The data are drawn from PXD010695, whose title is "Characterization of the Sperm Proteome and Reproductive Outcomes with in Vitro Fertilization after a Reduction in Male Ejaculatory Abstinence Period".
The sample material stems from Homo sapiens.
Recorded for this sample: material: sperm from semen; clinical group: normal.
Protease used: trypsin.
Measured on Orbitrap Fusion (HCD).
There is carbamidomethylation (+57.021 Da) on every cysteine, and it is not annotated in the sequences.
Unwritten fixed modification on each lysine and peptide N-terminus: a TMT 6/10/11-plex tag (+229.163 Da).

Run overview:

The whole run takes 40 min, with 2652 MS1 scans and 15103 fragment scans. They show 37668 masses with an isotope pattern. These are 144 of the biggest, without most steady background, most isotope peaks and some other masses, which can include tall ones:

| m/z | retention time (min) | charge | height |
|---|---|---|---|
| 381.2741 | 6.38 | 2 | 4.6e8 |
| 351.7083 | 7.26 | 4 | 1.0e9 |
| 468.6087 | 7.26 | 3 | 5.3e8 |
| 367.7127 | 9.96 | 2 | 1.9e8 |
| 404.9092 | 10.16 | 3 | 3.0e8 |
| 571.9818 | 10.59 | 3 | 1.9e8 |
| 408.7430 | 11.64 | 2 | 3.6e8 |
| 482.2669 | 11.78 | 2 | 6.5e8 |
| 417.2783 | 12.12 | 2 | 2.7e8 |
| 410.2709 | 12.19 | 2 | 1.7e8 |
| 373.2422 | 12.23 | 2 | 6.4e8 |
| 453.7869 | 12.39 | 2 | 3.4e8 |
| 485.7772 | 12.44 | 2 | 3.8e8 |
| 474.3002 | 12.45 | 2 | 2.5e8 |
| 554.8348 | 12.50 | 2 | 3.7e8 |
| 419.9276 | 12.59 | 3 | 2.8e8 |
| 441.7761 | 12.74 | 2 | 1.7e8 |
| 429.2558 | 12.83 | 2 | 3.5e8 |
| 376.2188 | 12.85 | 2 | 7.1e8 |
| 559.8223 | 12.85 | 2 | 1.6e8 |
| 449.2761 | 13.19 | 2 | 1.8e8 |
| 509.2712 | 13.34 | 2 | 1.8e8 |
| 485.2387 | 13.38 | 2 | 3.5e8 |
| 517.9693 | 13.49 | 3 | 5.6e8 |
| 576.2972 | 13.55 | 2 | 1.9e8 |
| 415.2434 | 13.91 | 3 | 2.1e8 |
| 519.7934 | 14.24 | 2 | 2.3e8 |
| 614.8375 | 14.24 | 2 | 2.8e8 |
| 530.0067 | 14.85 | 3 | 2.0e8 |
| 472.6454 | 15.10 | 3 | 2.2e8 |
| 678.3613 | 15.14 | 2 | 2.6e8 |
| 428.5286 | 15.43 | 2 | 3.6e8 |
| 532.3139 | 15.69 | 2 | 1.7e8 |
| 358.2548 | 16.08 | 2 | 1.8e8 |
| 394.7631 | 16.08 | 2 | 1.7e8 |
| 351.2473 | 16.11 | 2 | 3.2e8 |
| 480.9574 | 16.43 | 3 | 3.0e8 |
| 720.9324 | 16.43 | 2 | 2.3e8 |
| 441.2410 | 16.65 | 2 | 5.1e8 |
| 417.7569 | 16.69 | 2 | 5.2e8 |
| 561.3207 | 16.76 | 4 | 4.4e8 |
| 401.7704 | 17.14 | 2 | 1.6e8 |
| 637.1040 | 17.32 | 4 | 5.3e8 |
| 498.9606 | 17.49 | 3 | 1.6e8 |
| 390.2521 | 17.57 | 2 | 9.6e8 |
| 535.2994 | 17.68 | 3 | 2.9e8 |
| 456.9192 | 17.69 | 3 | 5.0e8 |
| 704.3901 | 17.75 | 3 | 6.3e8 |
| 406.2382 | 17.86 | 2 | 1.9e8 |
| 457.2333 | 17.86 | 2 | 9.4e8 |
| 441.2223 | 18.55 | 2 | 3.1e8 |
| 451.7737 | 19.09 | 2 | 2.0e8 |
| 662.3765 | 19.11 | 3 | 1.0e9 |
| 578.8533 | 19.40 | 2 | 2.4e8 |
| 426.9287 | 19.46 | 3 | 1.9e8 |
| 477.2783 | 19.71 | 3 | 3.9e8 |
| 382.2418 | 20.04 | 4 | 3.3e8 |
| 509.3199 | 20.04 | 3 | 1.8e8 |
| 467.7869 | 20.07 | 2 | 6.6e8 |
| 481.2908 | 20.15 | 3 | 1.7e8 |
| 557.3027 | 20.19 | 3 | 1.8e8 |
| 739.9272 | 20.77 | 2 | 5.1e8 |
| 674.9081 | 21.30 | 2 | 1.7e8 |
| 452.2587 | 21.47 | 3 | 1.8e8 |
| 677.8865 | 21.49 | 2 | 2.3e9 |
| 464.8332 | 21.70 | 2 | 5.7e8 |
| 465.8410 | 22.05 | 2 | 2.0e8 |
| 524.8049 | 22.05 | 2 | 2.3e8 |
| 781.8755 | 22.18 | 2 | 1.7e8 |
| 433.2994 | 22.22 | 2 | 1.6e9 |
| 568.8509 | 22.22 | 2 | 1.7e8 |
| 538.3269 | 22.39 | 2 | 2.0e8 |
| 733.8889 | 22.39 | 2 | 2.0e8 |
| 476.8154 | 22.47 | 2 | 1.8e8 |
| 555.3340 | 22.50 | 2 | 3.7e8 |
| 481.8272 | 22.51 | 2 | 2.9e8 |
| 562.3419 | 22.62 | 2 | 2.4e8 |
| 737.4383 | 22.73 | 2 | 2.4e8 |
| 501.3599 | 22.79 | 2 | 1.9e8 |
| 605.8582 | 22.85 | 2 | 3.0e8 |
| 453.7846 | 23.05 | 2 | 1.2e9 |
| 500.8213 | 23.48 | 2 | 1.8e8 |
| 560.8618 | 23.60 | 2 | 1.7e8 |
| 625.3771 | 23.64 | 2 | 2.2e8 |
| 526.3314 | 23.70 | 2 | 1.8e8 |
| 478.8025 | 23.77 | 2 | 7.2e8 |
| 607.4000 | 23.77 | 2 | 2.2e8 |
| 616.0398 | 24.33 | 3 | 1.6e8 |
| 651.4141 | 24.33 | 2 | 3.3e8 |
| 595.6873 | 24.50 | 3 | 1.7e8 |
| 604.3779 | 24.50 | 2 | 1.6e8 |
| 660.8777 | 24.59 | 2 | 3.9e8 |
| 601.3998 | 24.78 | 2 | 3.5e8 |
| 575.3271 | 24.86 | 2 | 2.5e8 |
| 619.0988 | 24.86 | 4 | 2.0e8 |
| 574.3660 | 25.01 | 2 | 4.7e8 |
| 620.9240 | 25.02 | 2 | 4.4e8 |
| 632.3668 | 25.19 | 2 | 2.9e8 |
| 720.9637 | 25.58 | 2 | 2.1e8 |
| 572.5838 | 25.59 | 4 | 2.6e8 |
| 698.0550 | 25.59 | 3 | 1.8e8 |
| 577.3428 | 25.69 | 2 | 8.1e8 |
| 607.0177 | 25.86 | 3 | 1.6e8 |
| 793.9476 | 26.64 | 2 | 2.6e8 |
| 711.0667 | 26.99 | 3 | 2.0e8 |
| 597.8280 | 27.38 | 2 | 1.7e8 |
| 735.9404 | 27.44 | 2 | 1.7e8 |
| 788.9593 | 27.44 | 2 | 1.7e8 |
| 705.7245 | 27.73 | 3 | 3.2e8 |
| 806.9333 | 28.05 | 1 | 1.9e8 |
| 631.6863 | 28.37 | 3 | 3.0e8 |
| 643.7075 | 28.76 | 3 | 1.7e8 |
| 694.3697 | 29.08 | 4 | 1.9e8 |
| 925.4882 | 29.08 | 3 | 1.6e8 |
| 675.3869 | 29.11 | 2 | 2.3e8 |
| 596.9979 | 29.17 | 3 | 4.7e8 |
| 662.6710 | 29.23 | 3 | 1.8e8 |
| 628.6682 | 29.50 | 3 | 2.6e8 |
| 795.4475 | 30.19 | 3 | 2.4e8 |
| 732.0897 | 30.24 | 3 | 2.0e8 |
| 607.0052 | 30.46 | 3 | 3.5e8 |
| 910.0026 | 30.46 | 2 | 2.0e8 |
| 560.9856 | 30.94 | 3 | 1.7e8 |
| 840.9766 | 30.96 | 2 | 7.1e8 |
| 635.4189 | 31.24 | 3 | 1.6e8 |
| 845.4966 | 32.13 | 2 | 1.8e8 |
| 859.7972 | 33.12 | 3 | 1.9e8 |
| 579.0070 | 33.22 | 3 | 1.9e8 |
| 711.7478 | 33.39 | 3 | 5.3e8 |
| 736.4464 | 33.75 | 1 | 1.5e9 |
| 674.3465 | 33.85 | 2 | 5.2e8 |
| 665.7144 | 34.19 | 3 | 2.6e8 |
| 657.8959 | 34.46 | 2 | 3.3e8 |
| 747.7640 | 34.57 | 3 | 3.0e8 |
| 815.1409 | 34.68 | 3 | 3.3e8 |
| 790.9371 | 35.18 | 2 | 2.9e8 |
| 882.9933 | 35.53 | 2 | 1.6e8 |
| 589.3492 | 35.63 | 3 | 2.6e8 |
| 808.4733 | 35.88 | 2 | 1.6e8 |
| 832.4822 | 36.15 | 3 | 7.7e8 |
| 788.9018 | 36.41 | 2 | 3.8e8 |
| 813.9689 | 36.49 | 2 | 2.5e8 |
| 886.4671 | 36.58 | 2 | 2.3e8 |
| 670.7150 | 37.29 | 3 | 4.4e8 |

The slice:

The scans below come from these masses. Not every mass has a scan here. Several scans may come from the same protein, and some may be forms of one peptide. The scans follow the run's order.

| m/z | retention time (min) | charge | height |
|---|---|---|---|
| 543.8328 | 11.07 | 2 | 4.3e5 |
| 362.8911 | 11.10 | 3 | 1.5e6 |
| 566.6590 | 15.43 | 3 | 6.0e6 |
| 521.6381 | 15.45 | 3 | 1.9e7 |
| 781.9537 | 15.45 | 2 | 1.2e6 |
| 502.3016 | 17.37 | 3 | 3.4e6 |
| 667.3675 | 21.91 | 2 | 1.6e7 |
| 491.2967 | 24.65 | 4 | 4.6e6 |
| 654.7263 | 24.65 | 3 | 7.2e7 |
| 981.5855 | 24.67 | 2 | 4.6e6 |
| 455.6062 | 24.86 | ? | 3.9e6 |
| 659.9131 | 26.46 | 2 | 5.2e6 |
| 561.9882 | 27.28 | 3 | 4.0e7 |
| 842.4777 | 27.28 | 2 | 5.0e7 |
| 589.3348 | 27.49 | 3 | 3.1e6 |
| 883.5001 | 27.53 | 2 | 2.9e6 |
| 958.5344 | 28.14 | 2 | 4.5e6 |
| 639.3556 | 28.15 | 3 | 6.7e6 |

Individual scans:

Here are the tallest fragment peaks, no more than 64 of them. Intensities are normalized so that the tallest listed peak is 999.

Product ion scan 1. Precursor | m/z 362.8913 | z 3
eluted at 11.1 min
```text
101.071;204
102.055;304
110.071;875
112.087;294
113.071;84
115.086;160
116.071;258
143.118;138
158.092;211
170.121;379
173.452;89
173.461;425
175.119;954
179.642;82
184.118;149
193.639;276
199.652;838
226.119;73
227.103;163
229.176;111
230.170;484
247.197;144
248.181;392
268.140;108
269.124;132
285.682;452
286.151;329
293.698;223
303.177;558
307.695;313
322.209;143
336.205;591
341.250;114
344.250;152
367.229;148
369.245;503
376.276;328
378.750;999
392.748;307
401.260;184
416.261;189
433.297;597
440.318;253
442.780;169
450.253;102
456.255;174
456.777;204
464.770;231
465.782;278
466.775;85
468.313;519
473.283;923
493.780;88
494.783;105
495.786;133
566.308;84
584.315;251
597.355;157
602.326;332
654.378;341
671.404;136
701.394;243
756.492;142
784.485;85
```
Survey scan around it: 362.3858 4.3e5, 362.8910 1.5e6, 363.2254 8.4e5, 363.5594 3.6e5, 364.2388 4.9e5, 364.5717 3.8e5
Assignments: 101.071 [Q immonium], 102.055 [E immonium], 112.087 [R-NH3 immonium], 158.092 [y1-NH3], 175.119 [y1], 193.639 [b1++], 230.170 [intact tag], 286.151 [y2-NH3], 303.177 [y2], 307.695 [b3++], 336.205 [b4++], 392.748 [b5++], 416.261 [y3], 456.255 [y4-NH3], 456.777 [b6++], 468.313 [b2-NH3], 473.283 [y4], 584.315 [y5-H2O], 597.355 [b3-NH3], 602.326 [y5], 654.378 [b4-NH3], 671.404 [b4], 701.394 [y6], 756.492 [a5], 784.485 [b5]
Candidate: RVEGLQR 99%
Protein: Phosphatidylinositol-3-phosphate phosphatase MTMR1 (MTMR1, Q13613)

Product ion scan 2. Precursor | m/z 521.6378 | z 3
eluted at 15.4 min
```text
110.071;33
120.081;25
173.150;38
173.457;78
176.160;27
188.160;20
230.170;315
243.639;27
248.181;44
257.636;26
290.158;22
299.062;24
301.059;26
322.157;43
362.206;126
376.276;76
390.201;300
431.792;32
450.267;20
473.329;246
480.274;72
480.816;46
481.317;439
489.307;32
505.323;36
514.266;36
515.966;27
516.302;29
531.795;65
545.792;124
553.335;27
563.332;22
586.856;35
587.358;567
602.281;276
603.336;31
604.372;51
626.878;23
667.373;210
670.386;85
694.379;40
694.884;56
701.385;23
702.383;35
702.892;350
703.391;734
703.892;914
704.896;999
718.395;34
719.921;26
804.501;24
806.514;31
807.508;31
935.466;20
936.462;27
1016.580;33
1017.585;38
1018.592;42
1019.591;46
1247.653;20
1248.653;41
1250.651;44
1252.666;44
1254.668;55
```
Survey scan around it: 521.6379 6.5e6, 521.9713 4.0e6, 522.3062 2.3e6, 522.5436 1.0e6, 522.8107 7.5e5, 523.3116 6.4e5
Assignments: 230.170 [intact tag], 362.206 [a1], 376.276 [y1], 390.201 [b1], 473.329 [y2], 480.274 [b4++], 481.317 [y4++], 515.966 [prec-NH3+++], 516.302 [prec-NH3+++ 13C], 545.792 [b5++], 587.358 [y6++], 602.281 [b3], 604.372 [y3], 701.385 [internal PDKM]
Candidate: CPDKMPK 99%
Protein: Parkin coregulated gene protein (PACRG, Q96M98)

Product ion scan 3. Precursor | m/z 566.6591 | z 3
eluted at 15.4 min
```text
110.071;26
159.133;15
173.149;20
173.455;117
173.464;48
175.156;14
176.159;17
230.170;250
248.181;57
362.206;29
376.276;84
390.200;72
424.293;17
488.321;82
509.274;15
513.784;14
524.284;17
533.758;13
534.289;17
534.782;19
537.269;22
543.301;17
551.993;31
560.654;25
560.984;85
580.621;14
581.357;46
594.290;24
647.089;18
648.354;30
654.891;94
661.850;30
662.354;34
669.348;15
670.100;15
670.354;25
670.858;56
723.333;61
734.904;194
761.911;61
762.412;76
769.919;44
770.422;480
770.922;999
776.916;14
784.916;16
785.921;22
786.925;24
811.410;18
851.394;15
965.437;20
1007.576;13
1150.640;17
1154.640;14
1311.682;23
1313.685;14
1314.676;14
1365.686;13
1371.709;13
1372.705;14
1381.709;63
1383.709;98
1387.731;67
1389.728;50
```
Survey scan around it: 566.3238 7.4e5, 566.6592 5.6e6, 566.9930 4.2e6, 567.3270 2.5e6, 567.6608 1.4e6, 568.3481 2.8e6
Assignments: 230.170 [intact tag], 362.206 [a1], 376.276 [y1], 390.200 [b1], 424.293 [y3++], 488.321 [y4++], 509.274 [a2], 537.269 [b2], 560.654 [prec-H2O+++], 560.984 [prec-NH3+++], 581.357 [y6++], 594.290 [b3], 654.891 [y7++], 661.850 [b7++], 662.354 [b7++ 13C], 723.333 [b4], 851.394 [b5], 965.437 [b6]
Candidate: CFGEQNKK 99%
Protein: Aminoacyl tRNA synthase complex-interacting multifunctional protein 2 (AIMP2, Q13155)

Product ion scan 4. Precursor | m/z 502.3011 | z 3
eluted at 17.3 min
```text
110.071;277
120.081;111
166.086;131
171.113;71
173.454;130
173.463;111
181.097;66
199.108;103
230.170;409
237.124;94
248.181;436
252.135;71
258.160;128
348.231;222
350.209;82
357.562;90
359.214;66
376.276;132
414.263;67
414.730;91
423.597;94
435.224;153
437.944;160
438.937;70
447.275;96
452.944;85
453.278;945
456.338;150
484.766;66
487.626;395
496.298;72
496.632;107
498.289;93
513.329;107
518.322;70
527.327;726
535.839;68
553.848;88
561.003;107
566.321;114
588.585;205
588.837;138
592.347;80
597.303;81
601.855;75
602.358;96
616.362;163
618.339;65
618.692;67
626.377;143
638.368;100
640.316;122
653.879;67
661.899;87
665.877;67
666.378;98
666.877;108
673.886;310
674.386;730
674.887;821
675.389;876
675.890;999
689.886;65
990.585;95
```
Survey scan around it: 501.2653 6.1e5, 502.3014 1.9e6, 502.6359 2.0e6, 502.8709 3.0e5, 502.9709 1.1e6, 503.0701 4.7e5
Assignments: 120.081 [F immonium], 166.086 [y1], 230.170 [intact tag], 237.124 [y2], 258.160 [b2++], 359.214 [b1], 435.224 [y4], 496.298 [prec-H2O+++], 496.632 [prec-NH3+++], 498.289 [b2-NH3], 527.327 [b5-NH3++], 535.839 [b5++], 626.377 [b7-NH3++], 661.899 [b8-NH3++], 990.585 [y7]
Candidate: ERPTKPTAF 99%
Protein: Parkin coregulated gene protein (PACRG, Q96M98)

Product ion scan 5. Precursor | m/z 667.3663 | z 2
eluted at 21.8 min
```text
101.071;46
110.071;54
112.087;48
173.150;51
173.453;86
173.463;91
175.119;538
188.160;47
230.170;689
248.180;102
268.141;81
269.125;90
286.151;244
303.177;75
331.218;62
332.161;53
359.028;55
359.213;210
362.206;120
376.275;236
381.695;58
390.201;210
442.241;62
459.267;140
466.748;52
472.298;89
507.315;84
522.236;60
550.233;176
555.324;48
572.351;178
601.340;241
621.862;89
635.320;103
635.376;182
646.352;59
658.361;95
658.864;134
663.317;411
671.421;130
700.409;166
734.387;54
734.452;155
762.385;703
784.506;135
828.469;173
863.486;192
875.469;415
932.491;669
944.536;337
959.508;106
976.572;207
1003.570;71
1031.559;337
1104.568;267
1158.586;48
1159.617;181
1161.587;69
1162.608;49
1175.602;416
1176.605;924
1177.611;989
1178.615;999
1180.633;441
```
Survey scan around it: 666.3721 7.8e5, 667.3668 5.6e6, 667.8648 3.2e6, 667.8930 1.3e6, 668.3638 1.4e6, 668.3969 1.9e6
Assignments: 101.071 [Q immonium], 112.087 [R-NH3 immonium], 175.119 [y1], 230.170 [intact tag], 286.151 [y2-NH3], 303.177 [y2], 362.206 [a1], 390.201 [b1], 442.241 [y4-NH3], 459.267 [y4], 522.236 [a2], 550.233 [b2], 555.324 [y5-NH3], 572.351 [y5], 635.320 [a3], 658.361 [prec-H2O++], 658.864 [prec-H2O++ 13C], 663.317 [b3], 671.421 [y6], 734.387 [a4], 762.385 [b4], 784.506 [y7], 875.469 [b5], 932.491 [b6], 944.536 [y8], 1003.570 [a7], 1031.559 [b7], 1159.617 [b8]
Candidate: CCLVLGVQR 99%
Protein: T-complex protein 11 homolog (TCP11, Q8WWU5)
Probably co-isolated: EIEVQMK/2 at m/z 667.89, with 376.275 [y1], 472.298 [b2], 507.315 [y2], 601.340 [b3], 635.376 [y3], 700.409 [b4], 828.469 [b5], 863.486 [y5], 959.508 [b6], 976.572 [y6]

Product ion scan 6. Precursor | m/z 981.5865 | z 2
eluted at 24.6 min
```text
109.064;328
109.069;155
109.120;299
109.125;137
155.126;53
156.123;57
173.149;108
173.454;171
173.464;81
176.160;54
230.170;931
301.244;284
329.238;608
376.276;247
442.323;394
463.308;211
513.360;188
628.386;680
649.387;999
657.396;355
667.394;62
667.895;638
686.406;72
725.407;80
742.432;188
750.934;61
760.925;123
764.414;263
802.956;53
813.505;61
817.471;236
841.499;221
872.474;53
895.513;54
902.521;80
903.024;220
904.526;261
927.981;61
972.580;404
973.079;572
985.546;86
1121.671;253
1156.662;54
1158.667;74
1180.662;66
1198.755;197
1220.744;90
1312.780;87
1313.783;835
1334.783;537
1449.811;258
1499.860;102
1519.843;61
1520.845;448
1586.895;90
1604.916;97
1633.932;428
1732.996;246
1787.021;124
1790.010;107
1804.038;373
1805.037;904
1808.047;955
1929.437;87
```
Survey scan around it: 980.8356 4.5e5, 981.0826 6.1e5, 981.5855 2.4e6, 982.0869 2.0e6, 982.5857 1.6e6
Assignments: 230.170 [intact tag], 301.244 [a1], 329.238 [b1], 376.276 [y1], 442.323 [b2], 463.308 [y2], 513.360 [b3], 628.386 [b4], 649.387 [y3], 657.396 [b8++], 667.895 [y7++], 686.406 [internal DNVK], 725.407 [y8++], 742.432 [b5], 760.925 [y9++], 764.414 [y4], 813.505 [a6], 817.471 [y10++], 841.499 [b6], 972.580 [prec-H2O++], 973.079 [prec-NH3++], 1121.671 [y5], 1198.755 [b7], 1220.744 [y6], 1313.783 [b8], 1334.783 [y7], 1449.811 [y8], 1499.860 [b9], 1520.845 [y9], 1586.895 [b10], 1633.932 [y10]
Candidate: VIADNVKDWSK 99%
Protein: Triosephosphate isomerase (TPI1, P60174)

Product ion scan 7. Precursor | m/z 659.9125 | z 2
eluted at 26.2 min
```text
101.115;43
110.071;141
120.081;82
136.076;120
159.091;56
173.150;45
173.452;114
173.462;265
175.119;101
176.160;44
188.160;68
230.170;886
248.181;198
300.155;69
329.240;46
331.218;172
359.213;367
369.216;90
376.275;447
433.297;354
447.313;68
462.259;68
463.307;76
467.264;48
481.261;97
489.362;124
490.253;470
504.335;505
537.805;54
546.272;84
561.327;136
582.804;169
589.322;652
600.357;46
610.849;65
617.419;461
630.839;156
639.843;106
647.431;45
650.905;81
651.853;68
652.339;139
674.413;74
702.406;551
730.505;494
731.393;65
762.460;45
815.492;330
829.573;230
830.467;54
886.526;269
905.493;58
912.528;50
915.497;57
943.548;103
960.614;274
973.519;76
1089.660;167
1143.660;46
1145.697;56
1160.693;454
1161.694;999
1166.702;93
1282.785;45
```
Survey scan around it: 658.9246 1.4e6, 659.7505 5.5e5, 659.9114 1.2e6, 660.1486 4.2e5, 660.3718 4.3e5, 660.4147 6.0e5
Assignments: 230.170 [intact tag], 331.218 [a1], 359.213 [b1], 376.275 [y1], 433.297 [y2], 462.259 [a2], 490.253 [b2], 504.335 [y3], 561.327 [a3], 589.322 [b3], 617.419 [y4], 650.905 [prec-H2O++], 674.413 [a4], 702.406 [b4], 730.505 [y5], 815.492 [b5], 829.573 [y6], 886.526 [b6], 943.548 [b7], 960.614 [y7]
Candidate: EMVILAGK 99%
Protein: Protein mono-ADP-ribosyltransferase PARP14 (PARP14, Q460N5)

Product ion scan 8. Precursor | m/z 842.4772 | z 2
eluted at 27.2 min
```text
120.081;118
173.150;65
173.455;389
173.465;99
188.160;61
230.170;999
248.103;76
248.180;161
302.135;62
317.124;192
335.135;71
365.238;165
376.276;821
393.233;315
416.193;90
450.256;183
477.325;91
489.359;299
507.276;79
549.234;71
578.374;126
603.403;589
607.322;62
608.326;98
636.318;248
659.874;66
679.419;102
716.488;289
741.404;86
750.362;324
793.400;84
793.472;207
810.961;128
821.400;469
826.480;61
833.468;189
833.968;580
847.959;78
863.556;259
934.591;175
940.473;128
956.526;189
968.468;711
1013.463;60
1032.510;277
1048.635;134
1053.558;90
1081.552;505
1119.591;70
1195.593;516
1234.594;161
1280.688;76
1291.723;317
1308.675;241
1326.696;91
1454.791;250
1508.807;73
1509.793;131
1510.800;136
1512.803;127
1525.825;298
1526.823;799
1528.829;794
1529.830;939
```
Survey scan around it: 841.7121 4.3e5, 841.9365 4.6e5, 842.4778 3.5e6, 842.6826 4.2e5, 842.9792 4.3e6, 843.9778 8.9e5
Assignments: 120.081 [F immonium], 230.170 [intact tag], 365.238 [a1], 376.276 [y1], 393.233 [b1], 450.256 [b2], 489.359 [y2], 507.276 [b3], 603.403 [y3], 608.326 [a4], 636.318 [b4], 716.488 [y4], 750.362 [b5], 793.400 [a6], 821.400 [b6], 833.468 [prec-H2O++], 833.968 [prec-NH3++], 863.556 [y5], 934.591 [y6], 940.473 [a7], 968.468 [b7], 1048.635 [y7], 1053.558 [a8], 1081.552 [b8], 1195.593 [b9], 1280.688 [a10], 1291.723 [y10], 1308.675 [b10]
Candidate: YGGENAFINIK 99%
Protein: Parkin coregulated gene protein (PACRG, Q96M98)

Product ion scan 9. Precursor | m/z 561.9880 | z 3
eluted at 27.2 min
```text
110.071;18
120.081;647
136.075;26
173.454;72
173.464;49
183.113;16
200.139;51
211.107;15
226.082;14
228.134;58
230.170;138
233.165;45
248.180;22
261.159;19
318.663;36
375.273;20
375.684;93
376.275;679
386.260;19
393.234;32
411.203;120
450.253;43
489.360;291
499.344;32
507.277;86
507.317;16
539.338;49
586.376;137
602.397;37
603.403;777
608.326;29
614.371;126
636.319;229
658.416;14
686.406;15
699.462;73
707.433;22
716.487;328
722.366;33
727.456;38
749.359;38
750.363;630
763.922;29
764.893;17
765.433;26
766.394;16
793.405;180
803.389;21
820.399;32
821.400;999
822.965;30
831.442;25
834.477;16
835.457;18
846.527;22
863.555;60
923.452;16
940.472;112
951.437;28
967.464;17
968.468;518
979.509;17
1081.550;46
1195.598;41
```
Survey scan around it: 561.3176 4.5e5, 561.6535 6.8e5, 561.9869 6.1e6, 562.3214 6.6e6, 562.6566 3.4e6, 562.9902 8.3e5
The same neutral mass as scan 8, in a different charge state and at about the same time. Recurring here: that scan's b7, b8, b9, y1, y2, y3, y4 and y5.
Assignments: 120.081 [F immonium], 136.075 [Y immonium], 200.139 [internal IN-CO], 228.134 [internal IN], 230.170 [intact tag], 233.165 [internal FI-CO], 261.159 [internal FI], 376.275 [y1], 393.234 [b1], 450.253 [b2], 489.360 [y2], 507.277 [b3], 586.376 [y3-NH3], 603.403 [y3], 608.326 [a4], 636.319 [b4], 699.462 [y4-NH3], 716.487 [y4], 722.366 [a5], 750.363 [b5], 793.405 [a6], 803.389 [b6-H2O], 821.400 [b6], 846.527 [y5-NH3], 863.555 [y5], 940.472 [a7], 951.437 [b7-NH3], 968.468 [b7], 1081.550 [b8], 1195.598 [b9]
Candidate: YGGENAFINIK 99%
Protein: Parkin coregulated gene protein (PACRG, Q96M98)

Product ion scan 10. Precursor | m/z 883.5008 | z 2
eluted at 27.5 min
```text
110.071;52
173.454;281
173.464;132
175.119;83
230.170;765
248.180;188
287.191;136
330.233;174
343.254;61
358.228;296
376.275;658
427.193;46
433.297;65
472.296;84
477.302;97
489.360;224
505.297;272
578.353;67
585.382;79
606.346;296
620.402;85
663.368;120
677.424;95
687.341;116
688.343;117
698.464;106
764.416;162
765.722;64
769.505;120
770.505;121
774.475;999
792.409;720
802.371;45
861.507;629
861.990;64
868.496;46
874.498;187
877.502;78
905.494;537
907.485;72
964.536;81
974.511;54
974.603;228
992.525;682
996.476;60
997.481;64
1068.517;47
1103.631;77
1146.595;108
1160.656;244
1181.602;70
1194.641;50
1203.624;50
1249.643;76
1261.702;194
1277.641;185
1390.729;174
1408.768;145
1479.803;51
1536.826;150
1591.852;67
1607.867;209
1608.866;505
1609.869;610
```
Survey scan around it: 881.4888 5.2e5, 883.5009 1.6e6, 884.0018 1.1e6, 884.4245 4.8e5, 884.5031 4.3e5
Assignments: 230.170 [intact tag], 287.191 [b1], 330.233 [a2], 358.228 [b2], 376.275 [y1], 477.302 [a3], 489.360 [y2], 505.297 [b3], 578.353 [a4], 606.346 [b4], 620.402 [y3], 663.368 [b5], 677.424 [y4], 764.416 [a6], 774.475 [y5], 792.409 [b6], 861.507 [y6], 874.498 [prec-H2O++], 877.502 [a7], 905.494 [b7], 964.536 [a8], 974.511 [b8-H2O], 992.525 [b8], 1103.631 [y8], 1146.595 [b10], 1160.656 [y9], 1249.643 [a11], 1261.702 [y10], 1277.641 [b11], 1390.729 [b12], 1408.768 [y11], 1479.803 [y12]
Candidate: GAFTGEISPGMIK 99%
Protein: Triosephosphate isomerase (TPI1, P60174)

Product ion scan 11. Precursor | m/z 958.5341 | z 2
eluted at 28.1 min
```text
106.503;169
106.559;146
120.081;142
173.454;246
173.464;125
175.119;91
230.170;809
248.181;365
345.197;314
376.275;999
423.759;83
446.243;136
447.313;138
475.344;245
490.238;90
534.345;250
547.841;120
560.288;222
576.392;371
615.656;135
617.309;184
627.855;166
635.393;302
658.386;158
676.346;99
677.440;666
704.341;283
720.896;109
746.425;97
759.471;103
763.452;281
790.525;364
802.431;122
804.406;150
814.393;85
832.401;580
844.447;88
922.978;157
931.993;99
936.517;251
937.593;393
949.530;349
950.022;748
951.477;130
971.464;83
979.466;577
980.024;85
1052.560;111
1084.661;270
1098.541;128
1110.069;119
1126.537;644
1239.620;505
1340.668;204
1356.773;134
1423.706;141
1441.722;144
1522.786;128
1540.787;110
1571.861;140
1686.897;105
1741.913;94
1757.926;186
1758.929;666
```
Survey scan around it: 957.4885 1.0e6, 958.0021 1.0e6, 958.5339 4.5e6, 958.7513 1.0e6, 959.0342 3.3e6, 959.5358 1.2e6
Assignments: 120.081 [F immonium], 230.170 [intact tag], 345.197 [b1], 376.275 [y1], 446.243 [b2], 475.344 [y2], 560.288 [b3], 576.392 [y3], 617.309 [b4], 676.346 [a5], 677.440 [y4], 704.341 [b5], 790.525 [y5], 804.406 [a6], 814.393 [b6-H2O], 832.401 [b6], 937.593 [y6], 949.530 [prec-H2O++], 950.022 [prec-NH3++], 951.477 [a7], 979.466 [b7], 1084.661 [y7], 1098.541 [a8], 1126.537 [b8], 1239.620 [b9], 1340.668 [b10], 1356.773 [y10], 1423.706 [b11-H2O], 1441.722 [b11], 1522.786 [b12-H2O], 1540.787 [b12], 1571.861 [y12]
Candidate: DTNGSQFFITTVK 99%
Protein: Peptidyl-prolyl cis-trans isomerase B (PPIB, P23284)

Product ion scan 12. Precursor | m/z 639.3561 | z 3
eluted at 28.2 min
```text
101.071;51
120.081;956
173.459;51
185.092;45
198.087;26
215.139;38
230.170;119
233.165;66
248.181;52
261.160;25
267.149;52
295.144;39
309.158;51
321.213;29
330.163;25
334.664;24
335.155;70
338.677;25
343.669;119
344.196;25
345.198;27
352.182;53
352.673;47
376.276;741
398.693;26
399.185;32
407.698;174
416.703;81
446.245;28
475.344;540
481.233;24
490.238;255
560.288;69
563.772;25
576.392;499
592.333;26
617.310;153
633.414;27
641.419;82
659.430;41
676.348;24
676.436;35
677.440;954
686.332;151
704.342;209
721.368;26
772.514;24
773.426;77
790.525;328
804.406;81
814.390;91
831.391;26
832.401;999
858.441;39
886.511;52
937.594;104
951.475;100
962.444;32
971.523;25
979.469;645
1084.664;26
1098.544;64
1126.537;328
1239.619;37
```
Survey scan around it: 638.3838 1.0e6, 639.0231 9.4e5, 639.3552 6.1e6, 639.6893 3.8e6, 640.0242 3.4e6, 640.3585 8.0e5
Same neutral mass as scan 11, in a different charge state and at about the same time. The peaks in common include that scan's b9, y1, y2, y3, y4, y5, y6 and y7.
Assignments: 101.071 [Q immonium], 120.081 [F immonium], 215.139 [internal IT], 230.170 [intact tag], 233.165 [internal FI-CO], 261.160 [internal FI], 267.149 [internal FF-CO], 295.144 [internal FF], 345.198 [b1], 376.276 [y1], 446.245 [b2], 475.344 [y2], 560.288 [b3], 576.392 [y3], 617.310 [b4], 659.430 [y4-H2O], 676.348 [a5], 677.440 [y4], 686.332 [b5-H2O], 704.342 [b5], 772.514 [y5-H2O], 790.525 [y5], 804.406 [a6], 814.390 [b6-H2O], 832.401 [b6], 937.594 [y6], 951.475 [a7], 962.444 [b7-NH3], 979.469 [b7], 1084.664 [y7], 1098.544 [a8], 1126.537 [b8], 1239.619 [b9]
Candidate: DTNGSQFFITTVK 99%
Protein: Peptidyl-prolyl cis-trans isomerase B (PPIB, P23284)

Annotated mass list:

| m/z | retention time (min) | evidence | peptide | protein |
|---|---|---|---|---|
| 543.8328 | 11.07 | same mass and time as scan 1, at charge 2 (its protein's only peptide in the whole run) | RVEGLQR | MTMR1 (rests on one peptide) |
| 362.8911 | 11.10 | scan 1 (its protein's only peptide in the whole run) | RVEGLQR | MTMR1 (rests on one peptide) |
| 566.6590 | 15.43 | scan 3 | CFGEQNKK | AIMP2 |
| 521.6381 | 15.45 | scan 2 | CPDKMPK | PACRG |
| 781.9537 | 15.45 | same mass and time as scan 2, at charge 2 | CPDKMPK | PACRG |
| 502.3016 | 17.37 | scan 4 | ERPTKPTAF | PACRG |
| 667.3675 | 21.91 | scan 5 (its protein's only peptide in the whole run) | CCLVLGVQR | TCP11 (rests on one peptide) |
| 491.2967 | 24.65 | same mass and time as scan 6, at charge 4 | VIADNVKDWSK | TPI1 |
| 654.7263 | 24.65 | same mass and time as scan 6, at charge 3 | VIADNVKDWSK | TPI1 |
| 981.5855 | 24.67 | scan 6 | VIADNVKDWSK | TPI1 |
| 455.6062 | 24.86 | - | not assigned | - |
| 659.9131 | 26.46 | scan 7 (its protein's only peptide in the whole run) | EMVILAGK | PARP14 (rests on one peptide) |
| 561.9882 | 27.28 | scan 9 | YGGENAFINIK | PACRG |
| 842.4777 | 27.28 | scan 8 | YGGENAFINIK | PACRG |
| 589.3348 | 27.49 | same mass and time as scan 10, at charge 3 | GAFTGEISPGMIK | TPI1 |
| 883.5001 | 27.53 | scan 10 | GAFTGEISPGMIK | TPI1 |
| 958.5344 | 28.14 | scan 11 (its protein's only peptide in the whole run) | DTNGSQFFITTVK | PPIB (rests on one peptide) |
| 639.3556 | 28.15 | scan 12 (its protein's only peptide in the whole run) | DTNGSQFFITTVK | PPIB (rests on one peptide) |

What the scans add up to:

- Scans 2, 4, 8 and 9: 3 peptides of Parkin coregulated gene protein (PACRG, Q96M98). These scans cover residues 13-19, 64-72 and 274-284 of its 296 residues.
- Scans 6 and 10: 2 peptides of Triosephosphate isomerase (TPI1, P60174). These scans cover residues 73-85 and 150-160 of its 249 residues.